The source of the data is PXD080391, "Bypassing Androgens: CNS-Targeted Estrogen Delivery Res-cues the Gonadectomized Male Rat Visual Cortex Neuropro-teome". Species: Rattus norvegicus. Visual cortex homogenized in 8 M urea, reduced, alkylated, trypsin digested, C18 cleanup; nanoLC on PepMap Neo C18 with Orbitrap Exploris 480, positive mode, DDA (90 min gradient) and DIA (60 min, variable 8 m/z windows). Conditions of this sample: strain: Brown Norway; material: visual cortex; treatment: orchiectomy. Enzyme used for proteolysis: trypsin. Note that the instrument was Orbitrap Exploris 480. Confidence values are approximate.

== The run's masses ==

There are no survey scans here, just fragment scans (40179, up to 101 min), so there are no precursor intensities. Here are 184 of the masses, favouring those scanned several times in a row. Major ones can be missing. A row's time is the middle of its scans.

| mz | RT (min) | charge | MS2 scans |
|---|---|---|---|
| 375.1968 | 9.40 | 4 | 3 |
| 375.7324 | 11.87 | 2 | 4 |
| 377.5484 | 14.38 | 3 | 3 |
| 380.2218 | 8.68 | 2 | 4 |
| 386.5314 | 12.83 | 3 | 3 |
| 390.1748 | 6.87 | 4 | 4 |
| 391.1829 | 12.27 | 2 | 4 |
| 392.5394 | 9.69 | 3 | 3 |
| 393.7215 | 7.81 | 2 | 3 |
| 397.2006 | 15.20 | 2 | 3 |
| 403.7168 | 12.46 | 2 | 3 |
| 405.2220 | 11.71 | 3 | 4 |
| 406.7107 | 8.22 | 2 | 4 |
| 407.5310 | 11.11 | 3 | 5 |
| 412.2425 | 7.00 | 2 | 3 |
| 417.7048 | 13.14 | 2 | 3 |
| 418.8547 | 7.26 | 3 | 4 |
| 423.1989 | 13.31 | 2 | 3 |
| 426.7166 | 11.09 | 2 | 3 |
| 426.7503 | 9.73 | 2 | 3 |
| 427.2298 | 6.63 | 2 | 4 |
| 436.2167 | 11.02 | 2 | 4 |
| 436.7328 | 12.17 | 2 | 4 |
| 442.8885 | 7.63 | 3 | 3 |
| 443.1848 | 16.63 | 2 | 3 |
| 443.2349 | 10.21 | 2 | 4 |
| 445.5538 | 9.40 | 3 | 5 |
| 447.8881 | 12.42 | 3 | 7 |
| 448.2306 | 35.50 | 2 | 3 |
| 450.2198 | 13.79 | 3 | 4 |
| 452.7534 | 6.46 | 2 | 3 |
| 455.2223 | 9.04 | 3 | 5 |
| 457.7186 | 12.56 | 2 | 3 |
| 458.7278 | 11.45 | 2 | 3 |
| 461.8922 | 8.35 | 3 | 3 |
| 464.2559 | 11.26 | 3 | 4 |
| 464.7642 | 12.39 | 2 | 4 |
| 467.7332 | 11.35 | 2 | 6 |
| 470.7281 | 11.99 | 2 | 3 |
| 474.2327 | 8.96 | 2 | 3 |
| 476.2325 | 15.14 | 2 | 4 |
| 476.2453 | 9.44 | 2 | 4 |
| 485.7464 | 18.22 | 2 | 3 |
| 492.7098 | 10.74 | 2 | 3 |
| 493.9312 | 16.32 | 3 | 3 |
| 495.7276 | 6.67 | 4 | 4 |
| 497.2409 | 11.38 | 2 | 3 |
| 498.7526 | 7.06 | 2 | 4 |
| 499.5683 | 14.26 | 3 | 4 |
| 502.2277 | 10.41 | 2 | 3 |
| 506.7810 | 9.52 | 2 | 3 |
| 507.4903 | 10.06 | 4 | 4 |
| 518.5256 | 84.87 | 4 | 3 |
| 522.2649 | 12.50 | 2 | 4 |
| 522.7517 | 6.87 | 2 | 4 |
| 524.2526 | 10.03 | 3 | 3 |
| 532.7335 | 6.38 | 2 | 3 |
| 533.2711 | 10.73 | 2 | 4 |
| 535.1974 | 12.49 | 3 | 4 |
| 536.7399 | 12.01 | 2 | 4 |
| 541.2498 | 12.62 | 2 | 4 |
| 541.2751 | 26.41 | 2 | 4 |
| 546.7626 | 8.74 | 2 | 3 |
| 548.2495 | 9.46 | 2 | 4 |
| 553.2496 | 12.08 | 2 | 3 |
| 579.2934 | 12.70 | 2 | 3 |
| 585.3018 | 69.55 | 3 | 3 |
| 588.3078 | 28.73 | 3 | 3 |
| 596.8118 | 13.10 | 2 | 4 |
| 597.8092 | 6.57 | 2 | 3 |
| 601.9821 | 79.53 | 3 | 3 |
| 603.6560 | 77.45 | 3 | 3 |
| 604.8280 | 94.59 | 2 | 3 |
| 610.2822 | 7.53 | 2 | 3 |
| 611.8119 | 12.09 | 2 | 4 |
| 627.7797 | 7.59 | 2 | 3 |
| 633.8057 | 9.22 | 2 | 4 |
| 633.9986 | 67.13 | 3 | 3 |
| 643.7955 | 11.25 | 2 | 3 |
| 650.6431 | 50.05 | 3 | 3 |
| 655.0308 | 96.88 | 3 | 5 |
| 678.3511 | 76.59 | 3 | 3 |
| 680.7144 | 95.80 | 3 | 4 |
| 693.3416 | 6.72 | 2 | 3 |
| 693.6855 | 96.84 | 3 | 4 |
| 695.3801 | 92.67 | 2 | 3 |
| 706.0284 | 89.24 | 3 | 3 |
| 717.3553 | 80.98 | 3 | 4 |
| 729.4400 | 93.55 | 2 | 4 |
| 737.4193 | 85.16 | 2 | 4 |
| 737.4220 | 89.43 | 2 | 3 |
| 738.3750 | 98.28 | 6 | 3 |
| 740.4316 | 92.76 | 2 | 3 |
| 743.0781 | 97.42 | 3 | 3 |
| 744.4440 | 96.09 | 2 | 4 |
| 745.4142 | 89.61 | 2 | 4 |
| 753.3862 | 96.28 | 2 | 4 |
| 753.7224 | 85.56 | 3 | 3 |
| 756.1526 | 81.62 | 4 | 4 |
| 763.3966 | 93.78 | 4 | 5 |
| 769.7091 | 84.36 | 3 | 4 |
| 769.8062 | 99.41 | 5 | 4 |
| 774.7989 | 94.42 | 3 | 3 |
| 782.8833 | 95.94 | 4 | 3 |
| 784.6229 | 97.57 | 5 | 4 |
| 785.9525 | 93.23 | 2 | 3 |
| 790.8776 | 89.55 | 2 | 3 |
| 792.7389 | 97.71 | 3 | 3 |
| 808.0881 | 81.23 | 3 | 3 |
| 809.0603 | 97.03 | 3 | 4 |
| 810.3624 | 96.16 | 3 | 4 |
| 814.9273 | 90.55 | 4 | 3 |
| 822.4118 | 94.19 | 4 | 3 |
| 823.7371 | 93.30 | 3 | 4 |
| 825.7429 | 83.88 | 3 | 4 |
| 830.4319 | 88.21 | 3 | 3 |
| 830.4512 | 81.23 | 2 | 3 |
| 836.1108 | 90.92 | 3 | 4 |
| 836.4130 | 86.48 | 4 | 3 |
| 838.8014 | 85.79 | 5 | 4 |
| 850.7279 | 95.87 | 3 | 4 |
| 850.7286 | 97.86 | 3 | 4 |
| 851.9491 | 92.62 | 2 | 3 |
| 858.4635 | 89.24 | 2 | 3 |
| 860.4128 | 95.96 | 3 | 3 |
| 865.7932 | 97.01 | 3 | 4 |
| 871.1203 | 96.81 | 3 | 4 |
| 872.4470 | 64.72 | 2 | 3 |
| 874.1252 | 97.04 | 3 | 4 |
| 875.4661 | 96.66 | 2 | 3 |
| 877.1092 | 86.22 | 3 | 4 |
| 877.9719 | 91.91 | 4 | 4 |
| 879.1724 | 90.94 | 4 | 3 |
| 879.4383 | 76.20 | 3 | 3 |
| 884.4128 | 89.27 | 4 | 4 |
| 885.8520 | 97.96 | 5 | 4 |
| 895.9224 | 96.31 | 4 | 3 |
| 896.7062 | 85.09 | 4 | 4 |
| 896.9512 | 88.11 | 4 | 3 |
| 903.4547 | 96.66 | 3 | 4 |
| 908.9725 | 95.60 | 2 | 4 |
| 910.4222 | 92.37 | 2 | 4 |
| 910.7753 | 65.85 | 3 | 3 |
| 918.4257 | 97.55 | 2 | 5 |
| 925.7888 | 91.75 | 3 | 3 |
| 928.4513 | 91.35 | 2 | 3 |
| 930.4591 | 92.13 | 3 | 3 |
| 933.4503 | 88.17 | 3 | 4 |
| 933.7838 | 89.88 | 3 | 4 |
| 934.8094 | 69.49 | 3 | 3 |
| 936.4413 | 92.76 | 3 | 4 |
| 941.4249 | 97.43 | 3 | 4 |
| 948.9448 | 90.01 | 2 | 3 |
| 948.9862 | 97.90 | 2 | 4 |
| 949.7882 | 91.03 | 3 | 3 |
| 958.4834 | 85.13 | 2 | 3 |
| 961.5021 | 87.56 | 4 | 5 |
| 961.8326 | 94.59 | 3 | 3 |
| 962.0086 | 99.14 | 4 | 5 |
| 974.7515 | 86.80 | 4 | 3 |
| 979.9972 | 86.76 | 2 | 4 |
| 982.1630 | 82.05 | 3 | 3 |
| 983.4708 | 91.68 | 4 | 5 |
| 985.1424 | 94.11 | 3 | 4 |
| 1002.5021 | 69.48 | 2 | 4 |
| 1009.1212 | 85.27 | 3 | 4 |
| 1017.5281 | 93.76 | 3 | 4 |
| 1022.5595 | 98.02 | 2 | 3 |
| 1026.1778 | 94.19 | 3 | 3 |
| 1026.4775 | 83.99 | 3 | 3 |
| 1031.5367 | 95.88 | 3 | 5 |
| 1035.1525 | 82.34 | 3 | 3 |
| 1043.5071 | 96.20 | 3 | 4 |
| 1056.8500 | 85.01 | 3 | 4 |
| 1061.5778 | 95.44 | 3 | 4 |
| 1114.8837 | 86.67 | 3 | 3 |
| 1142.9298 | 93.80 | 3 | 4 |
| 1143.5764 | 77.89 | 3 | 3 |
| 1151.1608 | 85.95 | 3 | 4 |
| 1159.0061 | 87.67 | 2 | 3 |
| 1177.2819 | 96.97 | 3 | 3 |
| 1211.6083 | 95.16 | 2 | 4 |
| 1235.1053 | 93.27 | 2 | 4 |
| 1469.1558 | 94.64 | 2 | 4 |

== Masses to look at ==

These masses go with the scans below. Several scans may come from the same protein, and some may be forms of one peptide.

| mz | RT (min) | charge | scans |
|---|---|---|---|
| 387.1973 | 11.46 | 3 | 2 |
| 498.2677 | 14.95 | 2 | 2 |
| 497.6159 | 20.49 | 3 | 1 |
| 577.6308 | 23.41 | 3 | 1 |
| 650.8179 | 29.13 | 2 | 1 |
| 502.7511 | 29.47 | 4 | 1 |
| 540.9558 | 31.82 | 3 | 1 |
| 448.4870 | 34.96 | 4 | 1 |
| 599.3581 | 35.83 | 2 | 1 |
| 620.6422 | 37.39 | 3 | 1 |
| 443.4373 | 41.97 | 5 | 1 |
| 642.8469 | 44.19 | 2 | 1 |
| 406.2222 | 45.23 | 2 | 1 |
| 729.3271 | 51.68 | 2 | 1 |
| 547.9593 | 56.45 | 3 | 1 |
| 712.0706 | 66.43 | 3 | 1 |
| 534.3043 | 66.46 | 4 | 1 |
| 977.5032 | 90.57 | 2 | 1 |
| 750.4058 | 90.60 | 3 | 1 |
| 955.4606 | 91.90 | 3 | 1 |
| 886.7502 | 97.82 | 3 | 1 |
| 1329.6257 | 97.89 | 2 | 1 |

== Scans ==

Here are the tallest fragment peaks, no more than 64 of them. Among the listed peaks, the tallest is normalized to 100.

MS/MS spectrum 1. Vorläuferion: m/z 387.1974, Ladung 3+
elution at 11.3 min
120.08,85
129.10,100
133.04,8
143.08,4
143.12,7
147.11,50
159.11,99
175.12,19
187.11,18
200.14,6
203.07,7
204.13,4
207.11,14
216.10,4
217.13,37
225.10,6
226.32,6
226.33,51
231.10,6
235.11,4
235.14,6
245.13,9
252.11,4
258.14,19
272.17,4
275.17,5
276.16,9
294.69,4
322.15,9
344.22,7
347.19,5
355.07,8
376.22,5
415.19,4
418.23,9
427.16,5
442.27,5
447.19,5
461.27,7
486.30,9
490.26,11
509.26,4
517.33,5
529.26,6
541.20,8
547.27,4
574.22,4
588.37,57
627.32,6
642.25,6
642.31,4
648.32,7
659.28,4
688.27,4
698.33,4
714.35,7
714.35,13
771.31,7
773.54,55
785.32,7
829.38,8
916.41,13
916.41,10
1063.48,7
First choice: KM(+15.99)SQPGSPSPK
Confidence in the match: uncertain, 45%
Other candidates: another sequence or form, uncertain, 55%
From: Chromodomain-helicase-DNA-binding protein 4 (Chd4, E9PU01), if the peptide is right
Annotated peaks: {"y1-18": 129.10, "y1": 147.11, "y5^2+": 258.14, "b8^2+": 415.19, "b8": 829.38, "b9": 916.41}

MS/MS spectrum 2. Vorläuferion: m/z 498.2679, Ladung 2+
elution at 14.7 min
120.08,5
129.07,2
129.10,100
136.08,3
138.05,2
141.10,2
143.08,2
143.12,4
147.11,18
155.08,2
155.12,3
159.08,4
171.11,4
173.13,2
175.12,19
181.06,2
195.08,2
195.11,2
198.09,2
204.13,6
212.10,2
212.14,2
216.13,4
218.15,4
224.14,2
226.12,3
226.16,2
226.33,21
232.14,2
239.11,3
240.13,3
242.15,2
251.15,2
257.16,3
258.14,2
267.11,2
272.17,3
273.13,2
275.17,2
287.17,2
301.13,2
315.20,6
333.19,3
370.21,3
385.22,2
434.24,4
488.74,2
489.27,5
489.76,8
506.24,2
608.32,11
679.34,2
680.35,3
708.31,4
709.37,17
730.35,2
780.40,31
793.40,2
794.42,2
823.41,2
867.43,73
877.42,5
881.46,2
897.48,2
First choice: KSATQFTGR
Confidence in the match: secure, 99%
From: NAD(P)H-hydrate epimerase (Naxe, B0BNM1)
Annotated peaks: {"Imm-F": 120.08, "int SA": 159.08, "y1": 175.12, "b2": 216.13, "y2": 232.14, "b3": 287.17, "y3": 333.19, "b4-18": 370.21, "precursor-18^2+": 489.27, "precursor-17^2+": 489.76, "y5": 608.32, "y6": 709.37, "y7": 780.40, "y8": 867.43}

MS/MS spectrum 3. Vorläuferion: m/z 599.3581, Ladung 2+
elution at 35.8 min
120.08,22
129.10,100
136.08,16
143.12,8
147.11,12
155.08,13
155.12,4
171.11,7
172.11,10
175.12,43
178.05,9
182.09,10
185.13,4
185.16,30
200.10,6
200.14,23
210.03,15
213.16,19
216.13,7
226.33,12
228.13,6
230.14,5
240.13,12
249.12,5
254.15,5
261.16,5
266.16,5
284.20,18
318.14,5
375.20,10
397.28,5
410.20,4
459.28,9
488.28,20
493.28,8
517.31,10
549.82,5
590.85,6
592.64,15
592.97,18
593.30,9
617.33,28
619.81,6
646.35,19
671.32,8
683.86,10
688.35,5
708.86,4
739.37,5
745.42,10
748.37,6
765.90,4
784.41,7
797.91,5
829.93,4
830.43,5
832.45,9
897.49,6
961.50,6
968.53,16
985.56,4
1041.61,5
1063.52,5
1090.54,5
First choice: VIALINDQRR
Confidence in the match: secure, 99%
From: Amyloid beta precursor like protein 1 (Aplp1, A6J9X4)
Annotated peaks: {"y1": 175.12, "a2": 185.16, "b2": 213.16, "b3": 284.20, "b4": 397.28, "y3": 459.28, "y8^2+": 493.28, "y9^2+": 549.82, "precursor-17^2+": 590.85, "y5-17": 671.32, "y5": 688.35, "y6-17": 784.41, "y7-17": 897.49, "y8-17": 968.53, "y8": 985.56}
Likely interfering peptide: QAVEKFEESKELAER/3 at m/z 598.31, with b2 200.10, y3 375.20, y4 488.28, y5 617.33, y6 745.42, y7 832.45, y8 961.50, y9 1090.54

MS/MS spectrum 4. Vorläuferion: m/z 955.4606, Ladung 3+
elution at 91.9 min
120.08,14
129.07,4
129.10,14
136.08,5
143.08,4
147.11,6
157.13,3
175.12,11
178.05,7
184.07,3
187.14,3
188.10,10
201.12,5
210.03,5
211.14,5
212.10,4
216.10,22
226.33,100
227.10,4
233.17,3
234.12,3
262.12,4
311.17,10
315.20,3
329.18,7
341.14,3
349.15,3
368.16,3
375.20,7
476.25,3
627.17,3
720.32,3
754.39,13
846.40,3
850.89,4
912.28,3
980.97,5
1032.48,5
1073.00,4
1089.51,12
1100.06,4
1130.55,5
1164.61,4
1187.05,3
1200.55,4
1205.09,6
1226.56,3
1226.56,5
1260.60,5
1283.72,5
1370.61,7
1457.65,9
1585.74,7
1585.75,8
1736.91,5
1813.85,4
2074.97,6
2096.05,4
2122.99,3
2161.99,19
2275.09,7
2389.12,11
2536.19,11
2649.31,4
First choice: NTLFNLSNFLDKSGSHGYDMSTFIR
Confidence in the match: secure, 99%
From: Clathrin coat assembly protein AP180 (Snap91, Q05140)
Annotated peaks: {"Imm-F": 120.08, "Imm-Y": 136.08, "y1": 175.12, "a2": 188.10, "int LS": 201.12, "b2": 216.10, "int FN-28": 234.12, "int FN": 262.12, "b3-18": 311.17, "b3": 329.18, "int SNF": 349.15, "int LFN": 375.20, "b4": 476.25, "y13-18^2+": 720.32, "y6": 754.39, "y15^2+": 850.89, "y17^2+": 980.97, "y8": 1032.48, "y9": 1089.51, "b10": 1164.61, "y10": 1226.56, "y12": 1370.61, "y13": 1457.65, "y14": 1585.74, "y16": 1813.85, "y18": 2074.97, "y19": 2161.99, "y20": 2275.09, "y21": 2389.12, "y22": 2536.19, "y23": 2649.31}

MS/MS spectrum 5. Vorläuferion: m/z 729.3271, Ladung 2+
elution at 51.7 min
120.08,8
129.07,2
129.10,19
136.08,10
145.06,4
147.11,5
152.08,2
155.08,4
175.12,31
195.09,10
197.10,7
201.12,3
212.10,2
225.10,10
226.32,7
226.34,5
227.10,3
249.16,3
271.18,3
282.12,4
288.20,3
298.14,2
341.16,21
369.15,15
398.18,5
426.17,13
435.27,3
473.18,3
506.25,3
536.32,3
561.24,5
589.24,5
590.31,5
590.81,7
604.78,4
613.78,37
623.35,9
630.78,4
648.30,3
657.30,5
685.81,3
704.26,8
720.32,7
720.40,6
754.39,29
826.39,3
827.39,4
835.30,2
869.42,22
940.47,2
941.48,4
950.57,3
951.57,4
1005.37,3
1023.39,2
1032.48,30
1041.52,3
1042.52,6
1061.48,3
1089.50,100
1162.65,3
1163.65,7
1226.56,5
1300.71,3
Compared with scan 4, the neutral mass is about 1406.72 Da lighter. Shared peaks include scan 4's y1, y6, y8, y9 and y10.
First choice: SGSHGYDMSTFIR
Confidence in the match: secure, 99%
From: Clathrin coat assembly protein AP180 (Snap91, Q05140)
Annotated peaks: {"Imm-F": 120.08, "Imm-Y": 136.08, "b2": 145.06, "y1": 175.12, "int HG": 195.09, "int SH-28": 197.10, "int SH": 225.10, "y2-17": 271.18, "int GSH": 282.12, "y2": 288.20, "a4": 341.16, "b4": 369.15, "a5": 398.18, "b5": 426.17, "y3": 435.27, "int HGYD": 473.18, "y4": 536.32, "a6": 561.24, "b6": 589.24, "y10-18^2+": 604.78, "y10^2+": 613.78, "y5": 623.35, "y11-18^2+": 648.30, "y11^2+": 657.30, "y12^2+": 685.81, "b7": 704.26, "precursor-18^2+": 720.32, "y6": 754.39, "b8": 835.30, "y7": 869.42, "b10-18": 1005.37, "b10": 1023.39, "y8": 1032.48, "y9": 1089.50, "y10": 1226.56}

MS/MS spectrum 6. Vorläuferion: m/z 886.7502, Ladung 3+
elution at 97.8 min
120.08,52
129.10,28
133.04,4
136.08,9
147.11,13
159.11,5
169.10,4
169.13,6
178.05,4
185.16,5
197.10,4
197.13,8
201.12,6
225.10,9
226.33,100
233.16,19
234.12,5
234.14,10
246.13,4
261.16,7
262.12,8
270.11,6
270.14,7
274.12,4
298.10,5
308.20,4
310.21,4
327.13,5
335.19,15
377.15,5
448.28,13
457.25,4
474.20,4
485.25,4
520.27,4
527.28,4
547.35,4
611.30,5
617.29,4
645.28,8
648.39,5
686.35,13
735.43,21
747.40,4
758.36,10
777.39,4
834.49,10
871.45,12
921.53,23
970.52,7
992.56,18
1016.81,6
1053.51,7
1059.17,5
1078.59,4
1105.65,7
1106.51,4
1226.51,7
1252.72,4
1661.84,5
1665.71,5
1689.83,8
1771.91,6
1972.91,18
First choice: NFDPVLPPLPDNIDEDFEEESVK
Confidence in the match: probable, 90%
From: MAGUK p55 subfamily member 3 (Mpp3, O88954)
Annotated peaks: {"Imm-F": 120.08, "y1-18": 129.10, "y1": 147.11, "a2": 234.12, "b2": 262.12, "int LPP": 308.20, "int PVL": 310.21, "int PDN": 327.13, "b3": 377.15, "b4": 474.20, "int PPLPD": 520.27, "b6": 686.35, "y10": 1226.51, "y14": 1665.71, "y17": 1972.91}
Likely interfering peptide: FLSHC(+57.02)LLVTLAC(+57.02)HHPGDFTPAM(+15.99)HASLDKFLASVSTVLTSK/5 at m/z 885.85, with y2 234.14, b2 261.16, y3 335.19, y4 448.28, b4 485.25, y5 547.35, b5 645.28, y6 648.39, y7 735.43, b6 758.36, y8 834.49, b7 871.45, y9 921.53, b8 970.52, y10 992.56, y11 1105.65, y12 1252.72, b14 1689.83

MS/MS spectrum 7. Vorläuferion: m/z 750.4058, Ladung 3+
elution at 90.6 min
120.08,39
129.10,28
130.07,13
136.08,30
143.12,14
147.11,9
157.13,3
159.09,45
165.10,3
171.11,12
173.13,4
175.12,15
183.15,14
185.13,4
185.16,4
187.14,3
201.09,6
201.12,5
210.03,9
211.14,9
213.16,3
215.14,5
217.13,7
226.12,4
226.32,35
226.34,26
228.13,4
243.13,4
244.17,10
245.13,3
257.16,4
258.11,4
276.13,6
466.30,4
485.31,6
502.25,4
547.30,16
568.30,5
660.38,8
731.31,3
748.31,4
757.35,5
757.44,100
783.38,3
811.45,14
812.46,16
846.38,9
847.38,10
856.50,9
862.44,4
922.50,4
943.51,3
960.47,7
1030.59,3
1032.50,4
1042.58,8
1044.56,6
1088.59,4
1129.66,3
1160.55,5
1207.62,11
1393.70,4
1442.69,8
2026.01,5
First choice: AVIESLSKDTYWVPISWVR
Confidence in the match: secure, 98%
From: MAGUK p55 subfamily member 3 (Mpp3, O88954)
Annotated peaks: {"Imm-Y": 136.08, "a2": 143.12, "Imm-W": 159.09, "b2": 171.11, "int SL-28": 173.13, "y1": 175.12, "int PI-28": 183.15, "int VI-28": 185.16, "int SL": 201.12, "int PI": 211.14, "int VI": 213.16, "int IE-28": 215.14, "int IE": 243.13, "y2-17": 257.16, "y4": 547.30, "y5": 660.38, "y6": 757.44, "b8-17": 811.45, "y7": 856.50, "b9": 943.51, "y8": 1042.58, "b10": 1044.56, "b11": 1207.62, "b12": 1393.70}

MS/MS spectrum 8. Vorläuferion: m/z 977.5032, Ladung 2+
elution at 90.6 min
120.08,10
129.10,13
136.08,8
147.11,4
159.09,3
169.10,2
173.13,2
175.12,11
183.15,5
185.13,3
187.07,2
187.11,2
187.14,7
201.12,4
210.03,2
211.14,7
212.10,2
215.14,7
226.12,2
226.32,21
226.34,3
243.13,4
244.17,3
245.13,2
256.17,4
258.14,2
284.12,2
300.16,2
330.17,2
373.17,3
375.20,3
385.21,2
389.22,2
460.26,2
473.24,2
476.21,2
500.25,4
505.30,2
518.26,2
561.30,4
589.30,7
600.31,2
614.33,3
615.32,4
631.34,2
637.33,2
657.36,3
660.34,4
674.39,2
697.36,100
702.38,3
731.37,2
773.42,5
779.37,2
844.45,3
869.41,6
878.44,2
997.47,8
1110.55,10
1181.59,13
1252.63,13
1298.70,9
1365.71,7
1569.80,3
First choice: AALEGFLAALQGDPPQAER
Confidence in the match: secure, 99%
From: Amyloid beta precursor like protein 1 (Aplp1, A6J9X4)
Annotated peaks: {"Imm-F": 120.08, "y1": 175.12, "int AL": 185.13, "int EG": 187.07, "int LE-28": 215.14, "int PQ": 226.12, "int LE": 243.13, "b3": 256.17, "int LEG": 300.16, "y3": 375.20, "b4": 385.21, "int GFLA": 389.22, "a6": 561.30, "b6": 589.30, "y5": 600.31, "a7": 674.39, "y6": 697.36, "b7": 702.38, "b8": 773.42, "b9": 844.45, "y8": 869.41, "y9": 997.47, "y10": 1110.55, "y11": 1181.59, "y12": 1252.63, "y13": 1365.71, "y15": 1569.80}

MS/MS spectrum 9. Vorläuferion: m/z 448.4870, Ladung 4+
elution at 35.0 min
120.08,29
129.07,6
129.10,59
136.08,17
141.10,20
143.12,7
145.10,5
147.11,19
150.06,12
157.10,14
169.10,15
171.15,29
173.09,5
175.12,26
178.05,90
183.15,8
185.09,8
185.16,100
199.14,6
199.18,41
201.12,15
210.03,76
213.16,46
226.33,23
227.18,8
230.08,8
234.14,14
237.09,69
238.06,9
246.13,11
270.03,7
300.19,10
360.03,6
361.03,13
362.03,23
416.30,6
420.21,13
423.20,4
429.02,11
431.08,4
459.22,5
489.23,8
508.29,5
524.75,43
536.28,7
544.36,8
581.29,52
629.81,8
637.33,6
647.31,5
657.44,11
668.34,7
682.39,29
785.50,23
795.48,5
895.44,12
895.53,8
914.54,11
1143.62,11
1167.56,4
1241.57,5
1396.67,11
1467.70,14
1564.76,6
First choice: IIPATQEEDRFKESK
Confidence in the match: probable, 90%
From: MAGUK p55 subfamily member 3 (Mpp3, O88954)
Annotated peaks: {"Imm-F": 120.08, "y1-18": 129.10, "y1": 147.11, "y3-18^2+": 173.09, "a2": 199.18, "b2": 227.18, "y2": 234.14, "y9": 1167.56, "y11": 1396.67, "y12": 1467.70, "y13": 1564.76}
Likely interfering peptide: VVDNEGALQLKR/3 at m/z 447.92, with y1 175.12, b2 199.14, y3 416.30, y4 544.36, y5 657.44, y7 785.50, y8 914.54, y10 1143.62

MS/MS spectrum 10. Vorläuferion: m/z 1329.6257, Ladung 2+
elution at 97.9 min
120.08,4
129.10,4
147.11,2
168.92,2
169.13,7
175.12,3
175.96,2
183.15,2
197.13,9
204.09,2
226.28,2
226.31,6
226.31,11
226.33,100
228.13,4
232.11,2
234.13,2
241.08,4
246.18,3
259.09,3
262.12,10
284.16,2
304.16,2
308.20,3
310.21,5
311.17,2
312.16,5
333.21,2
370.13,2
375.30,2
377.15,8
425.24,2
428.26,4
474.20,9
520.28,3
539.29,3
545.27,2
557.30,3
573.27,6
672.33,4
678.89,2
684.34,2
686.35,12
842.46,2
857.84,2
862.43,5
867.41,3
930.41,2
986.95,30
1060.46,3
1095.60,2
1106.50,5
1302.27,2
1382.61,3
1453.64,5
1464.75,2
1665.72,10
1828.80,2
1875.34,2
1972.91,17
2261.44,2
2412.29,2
Same neutral mass as scan 6, in a different charge state and at about the same time. The peaks in common include that scan's b2, b3, b4, b6, y1, y14 and y17.
First choice: NFDPVLPPLPDNIDEDFEEESVK
Confidence in the match: secure, 99%
From: MAGUK p55 subfamily member 3 (Mpp3, O88954)
Annotated peaks: {"Imm-F": 120.08, "y1-18": 129.10, "y1": 147.11, "a2": 234.13, "y2": 246.18, "b2": 262.12, "int LPP": 308.20, "int PVL": 310.21, "int DPV": 312.16, "y3": 333.21, "b3": 377.15, "int DPVL": 425.24, "b4": 474.20, "int PPLPD": 520.28, "a5": 545.27, "b5": 573.27, "b6": 686.35, "b8-18": 862.43, "y7": 867.41, "y17^2+": 986.95, "y12": 1453.64, "y14": 1665.72, "y17": 1972.91}

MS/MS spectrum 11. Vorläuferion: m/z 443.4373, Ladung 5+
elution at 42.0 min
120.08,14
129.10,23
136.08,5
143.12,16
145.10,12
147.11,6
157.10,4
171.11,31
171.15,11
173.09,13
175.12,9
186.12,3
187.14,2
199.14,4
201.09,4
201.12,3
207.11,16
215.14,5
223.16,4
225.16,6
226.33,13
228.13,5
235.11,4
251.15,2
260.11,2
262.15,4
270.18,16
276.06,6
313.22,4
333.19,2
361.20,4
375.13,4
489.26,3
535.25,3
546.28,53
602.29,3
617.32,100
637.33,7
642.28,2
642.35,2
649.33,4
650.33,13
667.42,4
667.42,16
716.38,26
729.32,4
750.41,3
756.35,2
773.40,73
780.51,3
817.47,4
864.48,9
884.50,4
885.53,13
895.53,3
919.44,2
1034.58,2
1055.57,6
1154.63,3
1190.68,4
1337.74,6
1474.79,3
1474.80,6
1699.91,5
First choice: VVAEDPQHFGVAVPHTTRPR
Confidence in the match: probable, 90%
From: MAGUK p55 subfamily member 3 (Mpp3, O88954)
Annotated peaks: {"Imm-F": 120.08, "a2": 171.15, "y1": 175.12, "b2": 199.14, "b3": 270.18, "y7": 864.48, "y9": 1034.58, "y11": 1190.68, "y12": 1337.74, "y13": 1474.80, "y15": 1699.91}

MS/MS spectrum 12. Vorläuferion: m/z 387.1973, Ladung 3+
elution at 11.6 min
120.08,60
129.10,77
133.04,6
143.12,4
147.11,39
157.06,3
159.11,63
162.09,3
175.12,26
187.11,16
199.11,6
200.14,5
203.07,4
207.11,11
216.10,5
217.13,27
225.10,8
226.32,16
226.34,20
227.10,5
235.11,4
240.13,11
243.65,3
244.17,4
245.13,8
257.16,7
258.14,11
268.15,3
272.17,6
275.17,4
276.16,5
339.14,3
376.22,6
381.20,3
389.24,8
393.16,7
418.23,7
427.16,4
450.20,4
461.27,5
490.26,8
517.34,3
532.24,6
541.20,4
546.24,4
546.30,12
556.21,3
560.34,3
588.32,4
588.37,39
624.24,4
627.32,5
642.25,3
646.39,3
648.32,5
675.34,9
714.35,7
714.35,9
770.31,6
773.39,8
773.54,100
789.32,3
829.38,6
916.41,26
First choice: KM(+15.99)SQPGSPSPK
Confidence in the match: probable, 85%
Other candidates: another sequence or form, outside chance, 15%
From: Chromodomain-helicase-DNA-binding protein 4 (Chd4, E9PU01)
Annotated peaks: {"y1-18": 129.10, "y1": 147.11, "y2": 244.17, "y5^2+": 258.14, "precursor-18^3+": 381.20, "b9-17^2+": 450.20, "b8": 829.38, "b9": 916.41}

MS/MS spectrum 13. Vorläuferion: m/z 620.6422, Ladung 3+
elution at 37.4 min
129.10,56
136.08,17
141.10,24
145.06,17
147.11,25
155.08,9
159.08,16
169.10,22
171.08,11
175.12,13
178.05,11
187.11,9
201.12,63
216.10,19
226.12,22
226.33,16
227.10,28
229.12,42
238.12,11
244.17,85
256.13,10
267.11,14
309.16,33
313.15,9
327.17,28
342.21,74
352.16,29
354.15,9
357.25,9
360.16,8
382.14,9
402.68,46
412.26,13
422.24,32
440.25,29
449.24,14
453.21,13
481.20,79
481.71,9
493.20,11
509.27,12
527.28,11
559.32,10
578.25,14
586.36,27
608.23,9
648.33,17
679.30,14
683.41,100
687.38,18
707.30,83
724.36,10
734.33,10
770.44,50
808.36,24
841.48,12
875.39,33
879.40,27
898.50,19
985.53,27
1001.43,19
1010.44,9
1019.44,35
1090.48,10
First choice: TSQNTVESDKDGNLVPR
Confidence in the match: uncertain, 60%
Other candidates: another sequence or form, uncertain, 40%
From: Isoform 5 of Kalirin (Kalrn, P97924-5) (or a close relative), if the peptide is right
Annotated peaks: {"b2-18": 171.08, "y1": 175.12, "y8": 898.50, "b10": 1090.48}

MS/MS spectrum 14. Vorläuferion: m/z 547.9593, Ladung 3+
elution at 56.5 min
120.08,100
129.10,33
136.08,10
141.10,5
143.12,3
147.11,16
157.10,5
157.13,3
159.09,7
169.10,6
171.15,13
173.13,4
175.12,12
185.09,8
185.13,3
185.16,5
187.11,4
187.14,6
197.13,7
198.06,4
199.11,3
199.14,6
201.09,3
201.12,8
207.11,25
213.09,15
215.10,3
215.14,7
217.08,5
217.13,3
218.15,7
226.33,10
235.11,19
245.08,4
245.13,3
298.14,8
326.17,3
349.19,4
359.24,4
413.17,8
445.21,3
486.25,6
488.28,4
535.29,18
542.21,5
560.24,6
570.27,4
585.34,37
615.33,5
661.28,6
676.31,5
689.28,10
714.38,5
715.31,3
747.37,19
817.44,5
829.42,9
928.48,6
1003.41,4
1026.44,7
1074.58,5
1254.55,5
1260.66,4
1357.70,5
First choice: NKVC(+57.02)LVDVEPEALR
Confidence in the match: probable, 90%
From: MAGUK p55 subfamily member 3 (Mpp3, O88954)
Annotated peaks: {"y1": 175.12, "b6-17^2+": 349.19, "y3": 359.24, "y4": 488.28, "y5": 585.34, "b5": 615.33, "b7": 829.42}

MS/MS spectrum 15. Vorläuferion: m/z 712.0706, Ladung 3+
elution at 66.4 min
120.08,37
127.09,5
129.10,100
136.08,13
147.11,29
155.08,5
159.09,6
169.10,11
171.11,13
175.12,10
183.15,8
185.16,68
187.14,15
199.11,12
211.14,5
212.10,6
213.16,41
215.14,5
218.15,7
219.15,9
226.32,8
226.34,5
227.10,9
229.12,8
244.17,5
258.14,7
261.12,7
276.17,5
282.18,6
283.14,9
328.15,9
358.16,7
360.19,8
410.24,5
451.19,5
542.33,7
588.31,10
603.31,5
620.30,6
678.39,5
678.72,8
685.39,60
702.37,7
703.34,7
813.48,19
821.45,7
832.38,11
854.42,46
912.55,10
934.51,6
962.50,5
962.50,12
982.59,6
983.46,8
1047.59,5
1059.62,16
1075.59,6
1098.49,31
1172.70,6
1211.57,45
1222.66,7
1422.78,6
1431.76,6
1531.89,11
First choice: TPEFKPYVIFVKPAIQEK
Confidence in the match: secure, 99%
From: MAGUK p55 subfamily member 3 (Mpp3, O88954)
Annotated peaks: {"Imm-F": 120.08, "y1-18": 129.10, "Imm-Y": 136.08, "y1": 147.11, "a2": 171.11, "b2": 199.11, "y2-18": 258.14, "int PAI": 282.18, "b3": 328.15, "int PYV": 360.19, "int PAIQ": 410.24, "b5": 603.31, "y17^3+": 678.39, "y17^3+ iso1": 678.72, "y6": 685.39, "y7": 813.48, "y8": 912.55, "a8": 934.51, "b8": 962.50, "a9": 1047.59, "y9": 1059.62, "b9": 1075.59, "y10": 1172.70, "b10": 1222.66, "y13": 1531.89}

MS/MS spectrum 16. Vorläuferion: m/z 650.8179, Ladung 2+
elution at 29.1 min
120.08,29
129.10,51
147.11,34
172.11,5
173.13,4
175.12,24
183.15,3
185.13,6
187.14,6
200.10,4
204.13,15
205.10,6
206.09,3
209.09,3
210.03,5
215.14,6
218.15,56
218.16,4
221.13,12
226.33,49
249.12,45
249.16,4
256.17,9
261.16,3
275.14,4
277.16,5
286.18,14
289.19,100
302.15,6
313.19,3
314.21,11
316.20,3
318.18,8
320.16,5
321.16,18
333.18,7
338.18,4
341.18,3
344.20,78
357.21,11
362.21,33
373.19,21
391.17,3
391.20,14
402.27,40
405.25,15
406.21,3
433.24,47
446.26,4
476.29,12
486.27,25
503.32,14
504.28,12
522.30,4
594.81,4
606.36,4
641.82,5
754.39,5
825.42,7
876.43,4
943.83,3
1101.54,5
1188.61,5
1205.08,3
First choice: QAFEADIQHNK
Confidence in the match: probable, 90%
From: MAGUK p55 subfamily member 3 (Mpp3, O88954)
Annotated peaks: {"Imm-F": 120.08, "y1-18": 129.10, "y1": 147.11, "a2": 172.11, "b2": 200.10, "y2": 261.16, "precursor-18^2+": 641.82, "y6": 754.39, "y7": 825.42, "y9": 1101.54}

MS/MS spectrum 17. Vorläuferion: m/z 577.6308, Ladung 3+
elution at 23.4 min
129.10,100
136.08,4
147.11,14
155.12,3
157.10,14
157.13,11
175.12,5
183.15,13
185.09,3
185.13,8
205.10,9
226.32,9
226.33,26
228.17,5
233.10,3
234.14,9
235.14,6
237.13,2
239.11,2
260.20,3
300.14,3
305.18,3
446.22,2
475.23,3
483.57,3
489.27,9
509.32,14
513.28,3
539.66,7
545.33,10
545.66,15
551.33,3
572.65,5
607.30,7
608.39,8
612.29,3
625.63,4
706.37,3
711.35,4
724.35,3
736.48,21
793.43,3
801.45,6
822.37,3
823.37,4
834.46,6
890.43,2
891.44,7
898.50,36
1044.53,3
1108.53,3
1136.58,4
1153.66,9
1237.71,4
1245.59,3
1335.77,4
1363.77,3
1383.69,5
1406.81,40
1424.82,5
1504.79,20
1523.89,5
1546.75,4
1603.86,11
First choice: ALVTTHHLM(+15.99)VHGNER
Confidence in the match: probable, 90%
From: Clathrin coat assembly protein AP180 (Snap91, Q05140)
Annotated peaks: {"a2": 157.13, "y1": 175.12, "b2": 185.13, "y4": 475.23, "y5": 612.29, "y6": 711.35, "y12^2+": 724.35, "y9-64": 1044.53, "y9": 1108.53, "y10": 1245.59, "y12-64": 1383.69, "y13": 1546.75}

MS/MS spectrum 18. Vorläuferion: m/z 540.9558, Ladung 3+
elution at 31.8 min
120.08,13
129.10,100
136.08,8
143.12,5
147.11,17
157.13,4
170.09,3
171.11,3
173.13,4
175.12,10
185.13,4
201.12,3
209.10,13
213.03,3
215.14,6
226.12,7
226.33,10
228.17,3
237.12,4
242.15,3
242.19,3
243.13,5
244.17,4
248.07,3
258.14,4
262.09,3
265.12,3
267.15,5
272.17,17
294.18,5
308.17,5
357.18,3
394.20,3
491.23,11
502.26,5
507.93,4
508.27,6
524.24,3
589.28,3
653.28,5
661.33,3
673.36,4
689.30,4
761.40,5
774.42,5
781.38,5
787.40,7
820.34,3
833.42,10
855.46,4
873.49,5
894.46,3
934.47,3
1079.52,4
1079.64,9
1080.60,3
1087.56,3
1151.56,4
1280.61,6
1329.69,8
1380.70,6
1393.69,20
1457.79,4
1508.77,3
First choice: VKLEEQLKETM(+15.99)EK
Confidence in the match: secure, 99%
From: GrpE protein homolog 1, mitochondrial (Grpel1, P97576)
Annotated peaks: {"y1-18": 129.10, "y1": 147.11, "b2": 228.17, "y2-18": 258.14, "y12^3+": 507.93, "y12^3+ iso1": 508.27, "y4": 524.24, "y5-64": 589.28, "y5": 653.28, "y12^2+": 761.40, "y6": 781.38, "y7": 894.46, "b9-17": 1080.60, "y9-64": 1087.56, "y9": 1151.56, "y10": 1280.61, "y11-64": 1329.69, "y11": 1393.69, "y12-64": 1457.79}
Likely interfering peptide: AHVIGIPC(+57.02)SK/2 at m/z 541.29, with b2 209.10, b3 308.17, y4 491.23, y6 661.33, y7 774.42, y8 873.49

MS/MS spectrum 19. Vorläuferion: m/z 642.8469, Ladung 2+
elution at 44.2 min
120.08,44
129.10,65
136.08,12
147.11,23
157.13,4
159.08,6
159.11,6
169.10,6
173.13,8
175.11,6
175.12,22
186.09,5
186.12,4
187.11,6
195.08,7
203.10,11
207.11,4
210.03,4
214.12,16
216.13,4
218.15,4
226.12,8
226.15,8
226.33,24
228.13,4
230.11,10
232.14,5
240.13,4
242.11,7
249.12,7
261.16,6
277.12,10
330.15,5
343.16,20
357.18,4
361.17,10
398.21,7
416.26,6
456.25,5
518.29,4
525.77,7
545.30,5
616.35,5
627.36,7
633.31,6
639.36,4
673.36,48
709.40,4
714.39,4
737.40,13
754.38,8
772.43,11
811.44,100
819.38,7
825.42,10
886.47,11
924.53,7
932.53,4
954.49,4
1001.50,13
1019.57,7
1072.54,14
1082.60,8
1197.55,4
First choice: TTGTIPSPQNLR
Confidence in the match: secure, 99%
From: MAGUK p55 subfamily member 3 (Mpp3, O88954)
Annotated peaks: {"a2": 175.11, "y1": 175.12, "b2": 203.10, "b3-18": 242.11, "b4-18": 343.16, "b4": 361.17, "b5-18": 456.25, "y5": 627.36, "y6": 714.39, "y7": 811.44, "y8": 924.53, "y10": 1082.60}
Likely interfering peptide: VNADNVGAEALGR/2 at m/z 643.33, with b2 214.12, y2 232.14, y4 416.26, y5 545.30, y6 616.35, y7 673.36, y8 772.43, y9 886.47, y10 1001.50, y11 1072.54

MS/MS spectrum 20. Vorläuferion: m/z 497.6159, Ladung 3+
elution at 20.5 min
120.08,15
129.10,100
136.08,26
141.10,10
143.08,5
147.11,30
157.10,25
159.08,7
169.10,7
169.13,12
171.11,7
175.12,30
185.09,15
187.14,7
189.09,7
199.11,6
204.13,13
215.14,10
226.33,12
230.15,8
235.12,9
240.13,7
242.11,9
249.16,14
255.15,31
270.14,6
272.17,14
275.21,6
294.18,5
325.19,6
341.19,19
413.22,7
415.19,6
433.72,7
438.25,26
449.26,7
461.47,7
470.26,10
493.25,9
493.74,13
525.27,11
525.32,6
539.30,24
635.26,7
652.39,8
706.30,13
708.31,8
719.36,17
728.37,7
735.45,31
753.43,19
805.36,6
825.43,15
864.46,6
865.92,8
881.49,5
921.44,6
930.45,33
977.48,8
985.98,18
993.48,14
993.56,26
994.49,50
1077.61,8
First choice: SPTKPVQTITPHGK
Confidence in the match: secure, 99%
From: Syntaxin-binding protein 5 (Stxbp5, Q9WU70)
Annotated peaks: {"y1-18": 129.10, "y1": 147.11, "a2": 157.10, "b2": 185.09, "b4-17^2+": 199.11, "y2": 204.13, "int PVQ": 325.19, "y3": 341.19, "y4": 438.25, "y5": 539.30, "y7": 753.43, "y8-17": 864.46, "y8": 881.49, "y10": 1077.61}

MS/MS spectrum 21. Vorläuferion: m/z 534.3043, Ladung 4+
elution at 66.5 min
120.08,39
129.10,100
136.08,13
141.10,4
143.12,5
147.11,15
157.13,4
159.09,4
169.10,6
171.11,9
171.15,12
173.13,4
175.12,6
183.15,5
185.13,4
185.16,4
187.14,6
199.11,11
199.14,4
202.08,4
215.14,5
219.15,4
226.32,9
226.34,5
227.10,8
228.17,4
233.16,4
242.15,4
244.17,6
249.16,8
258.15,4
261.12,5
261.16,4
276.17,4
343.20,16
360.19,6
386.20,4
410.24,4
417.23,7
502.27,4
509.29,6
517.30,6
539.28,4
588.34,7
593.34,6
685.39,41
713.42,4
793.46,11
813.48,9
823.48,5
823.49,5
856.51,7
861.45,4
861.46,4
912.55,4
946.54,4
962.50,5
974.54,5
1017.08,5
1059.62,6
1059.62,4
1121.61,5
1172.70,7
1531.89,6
Same neutral mass as scan 15, at another charge and at about the same time. Shared peaks include that scan's b8, y1, y6, y7, y8, y9, y10 and y13.
First choice: TPEFKPYVIFVKPAIQEK
Confidence in the match: secure, 99%
From: MAGUK p55 subfamily member 3 (Mpp3, O88954)
Annotated peaks: {"Imm-F": 120.08, "y1-18": 129.10, "Imm-Y": 136.08, "y1": 147.11, "a2": 171.11, "b2": 199.11, "y2-18": 258.15, "y6^2+": 343.20, "int PYV": 360.19, "y3-18": 386.20, "int PAIQ": 410.24, "int PEFK": 502.27, "y4": 517.30, "int PAIQE": 539.28, "y5": 588.34, "y6": 685.39, "y7": 813.48, "y8": 912.55, "b8": 962.50, "y17^2+": 1017.08, "y9": 1059.62, "y10": 1172.70, "y13": 1531.89}

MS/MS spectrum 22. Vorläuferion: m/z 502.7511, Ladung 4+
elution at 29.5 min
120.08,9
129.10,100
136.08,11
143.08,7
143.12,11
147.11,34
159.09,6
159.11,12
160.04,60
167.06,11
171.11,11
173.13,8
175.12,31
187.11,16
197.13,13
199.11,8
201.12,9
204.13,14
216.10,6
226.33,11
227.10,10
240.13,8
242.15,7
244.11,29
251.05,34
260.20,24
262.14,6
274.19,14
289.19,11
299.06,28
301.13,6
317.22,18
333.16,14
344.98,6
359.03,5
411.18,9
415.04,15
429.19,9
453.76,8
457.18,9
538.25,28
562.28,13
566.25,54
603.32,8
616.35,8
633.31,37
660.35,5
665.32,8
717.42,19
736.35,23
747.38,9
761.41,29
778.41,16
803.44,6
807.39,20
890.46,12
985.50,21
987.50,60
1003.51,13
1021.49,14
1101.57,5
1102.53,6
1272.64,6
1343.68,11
First choice: HYQHVAAVDPEKAQQMR
Confidence in the match: secure, 99%
From: Amyloid beta precursor like protein 1 (Aplp1, A6J9X4)
Annotated peaks: {"Imm-Y": 136.08, "y1": 175.12, "int VAA": 242.15, "b2": 301.13, "b5^2+": 333.16, "b3-18": 411.18, "b3": 429.19, "a4": 538.25, "y4": 562.28, "b4": 566.25, "y5": 633.31, "b5": 665.32, "b6": 736.35, "y6": 761.41, "b7": 807.39, "y7": 890.46, "y8": 987.50, "b9": 1021.49, "y9": 1102.53, "y11": 1272.64, "y12": 1343.68}

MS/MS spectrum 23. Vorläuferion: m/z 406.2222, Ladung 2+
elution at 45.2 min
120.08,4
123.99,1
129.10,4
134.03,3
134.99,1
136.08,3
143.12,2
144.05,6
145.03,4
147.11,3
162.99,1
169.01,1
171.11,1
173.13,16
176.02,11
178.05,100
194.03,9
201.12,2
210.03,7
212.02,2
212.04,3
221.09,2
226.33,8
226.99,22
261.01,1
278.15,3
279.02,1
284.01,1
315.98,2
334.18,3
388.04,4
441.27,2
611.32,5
First choice: SLGYLMK
Confidence in the match: probable, 90%
From: MAGUK p55 subfamily member 3 (Mpp3, O88954)
Annotated peaks: {"y1-18": 129.10, "Imm-Y": 136.08, "y1": 147.11, "a2": 173.13, "b2": 201.12, "y2": 278.15, "y5": 611.32}

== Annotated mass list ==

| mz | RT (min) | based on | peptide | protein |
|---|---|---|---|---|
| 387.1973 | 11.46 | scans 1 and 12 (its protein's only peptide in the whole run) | KM(+15.99)SQPGSPSPK | Chd4 (rests on one peptide) |
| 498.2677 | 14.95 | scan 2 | KSATQFTGR | Naxe |
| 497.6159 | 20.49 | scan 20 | SPTKPVQTITPHGK | Stxbp5 |
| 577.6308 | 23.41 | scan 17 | ALVTTHHLM(+15.99)VHGNER | Snap91 |
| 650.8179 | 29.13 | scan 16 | QAFEADIQHNK | Mpp3 |
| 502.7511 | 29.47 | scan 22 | HYQHVAAVDPEKAQQMR | Aplp1 |
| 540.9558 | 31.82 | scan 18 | VKLEEQLKETM(+15.99)EK | Grpel1 |
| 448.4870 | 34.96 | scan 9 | IIPATQEEDRFKESK | Mpp3 |
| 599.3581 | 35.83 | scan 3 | VIALINDQRR | Aplp1 |
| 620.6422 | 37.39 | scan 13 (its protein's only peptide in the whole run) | TSQNTVESDKDGNLVPR (uncertain) | Kalrn (or a close relative), if the peptide is right (rests on one peptide) |
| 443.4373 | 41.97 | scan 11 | VVAEDPQHFGVAVPHTTRPR | Mpp3 |
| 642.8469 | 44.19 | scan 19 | TTGTIPSPQNLR | Mpp3 |
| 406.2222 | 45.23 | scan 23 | SLGYLMK | Mpp3 |
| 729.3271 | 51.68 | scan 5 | SGSHGYDMSTFIR | Snap91 |
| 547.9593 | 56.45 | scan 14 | NKVC(+57.02)LVDVEPEALR | Mpp3 |
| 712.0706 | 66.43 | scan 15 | TPEFKPYVIFVKPAIQEK | Mpp3 |
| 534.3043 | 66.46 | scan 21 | TPEFKPYVIFVKPAIQEK | Mpp3 |
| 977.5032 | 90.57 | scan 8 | AALEGFLAALQGDPPQAER | Aplp1 |
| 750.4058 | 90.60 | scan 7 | AVIESLSKDTYWVPISWVR | Mpp3 |
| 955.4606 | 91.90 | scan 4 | NTLFNLSNFLDKSGSHGYDMSTFIR | Snap91 |
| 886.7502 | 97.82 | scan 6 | NFDPVLPPLPDNIDEDFEEESVK | Mpp3 |
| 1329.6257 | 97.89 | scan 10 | NFDPVLPPLPDNIDEDFEEESVK | Mpp3 |

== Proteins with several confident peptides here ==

- Scans 3, 8 and 22: 3 peptides of Amyloid beta precursor like protein 1 (Aplp1, A6J9X4). These scans cover residues 384-412 and 434-450 of its 654 residues.
- Scans 4, 5 and 17: 3 peptides of Clathrin coat assembly protein AP180 (Snap91, Q05140). These scans cover residues 78-92 and 101-125 of its 915 residues.
- Scans 6, 7, 9, 10, 11, 14, 15, 16, 19, 21 and 23: 9 peptides of MAGUK p55 subfamily member 3 (Mpp3, O88954). These scans cover residues 42-48, 114-136, 214-228, 301-312, 405-424, 440-450, 476-489, 493-510 and 567-585 of its 585 residues.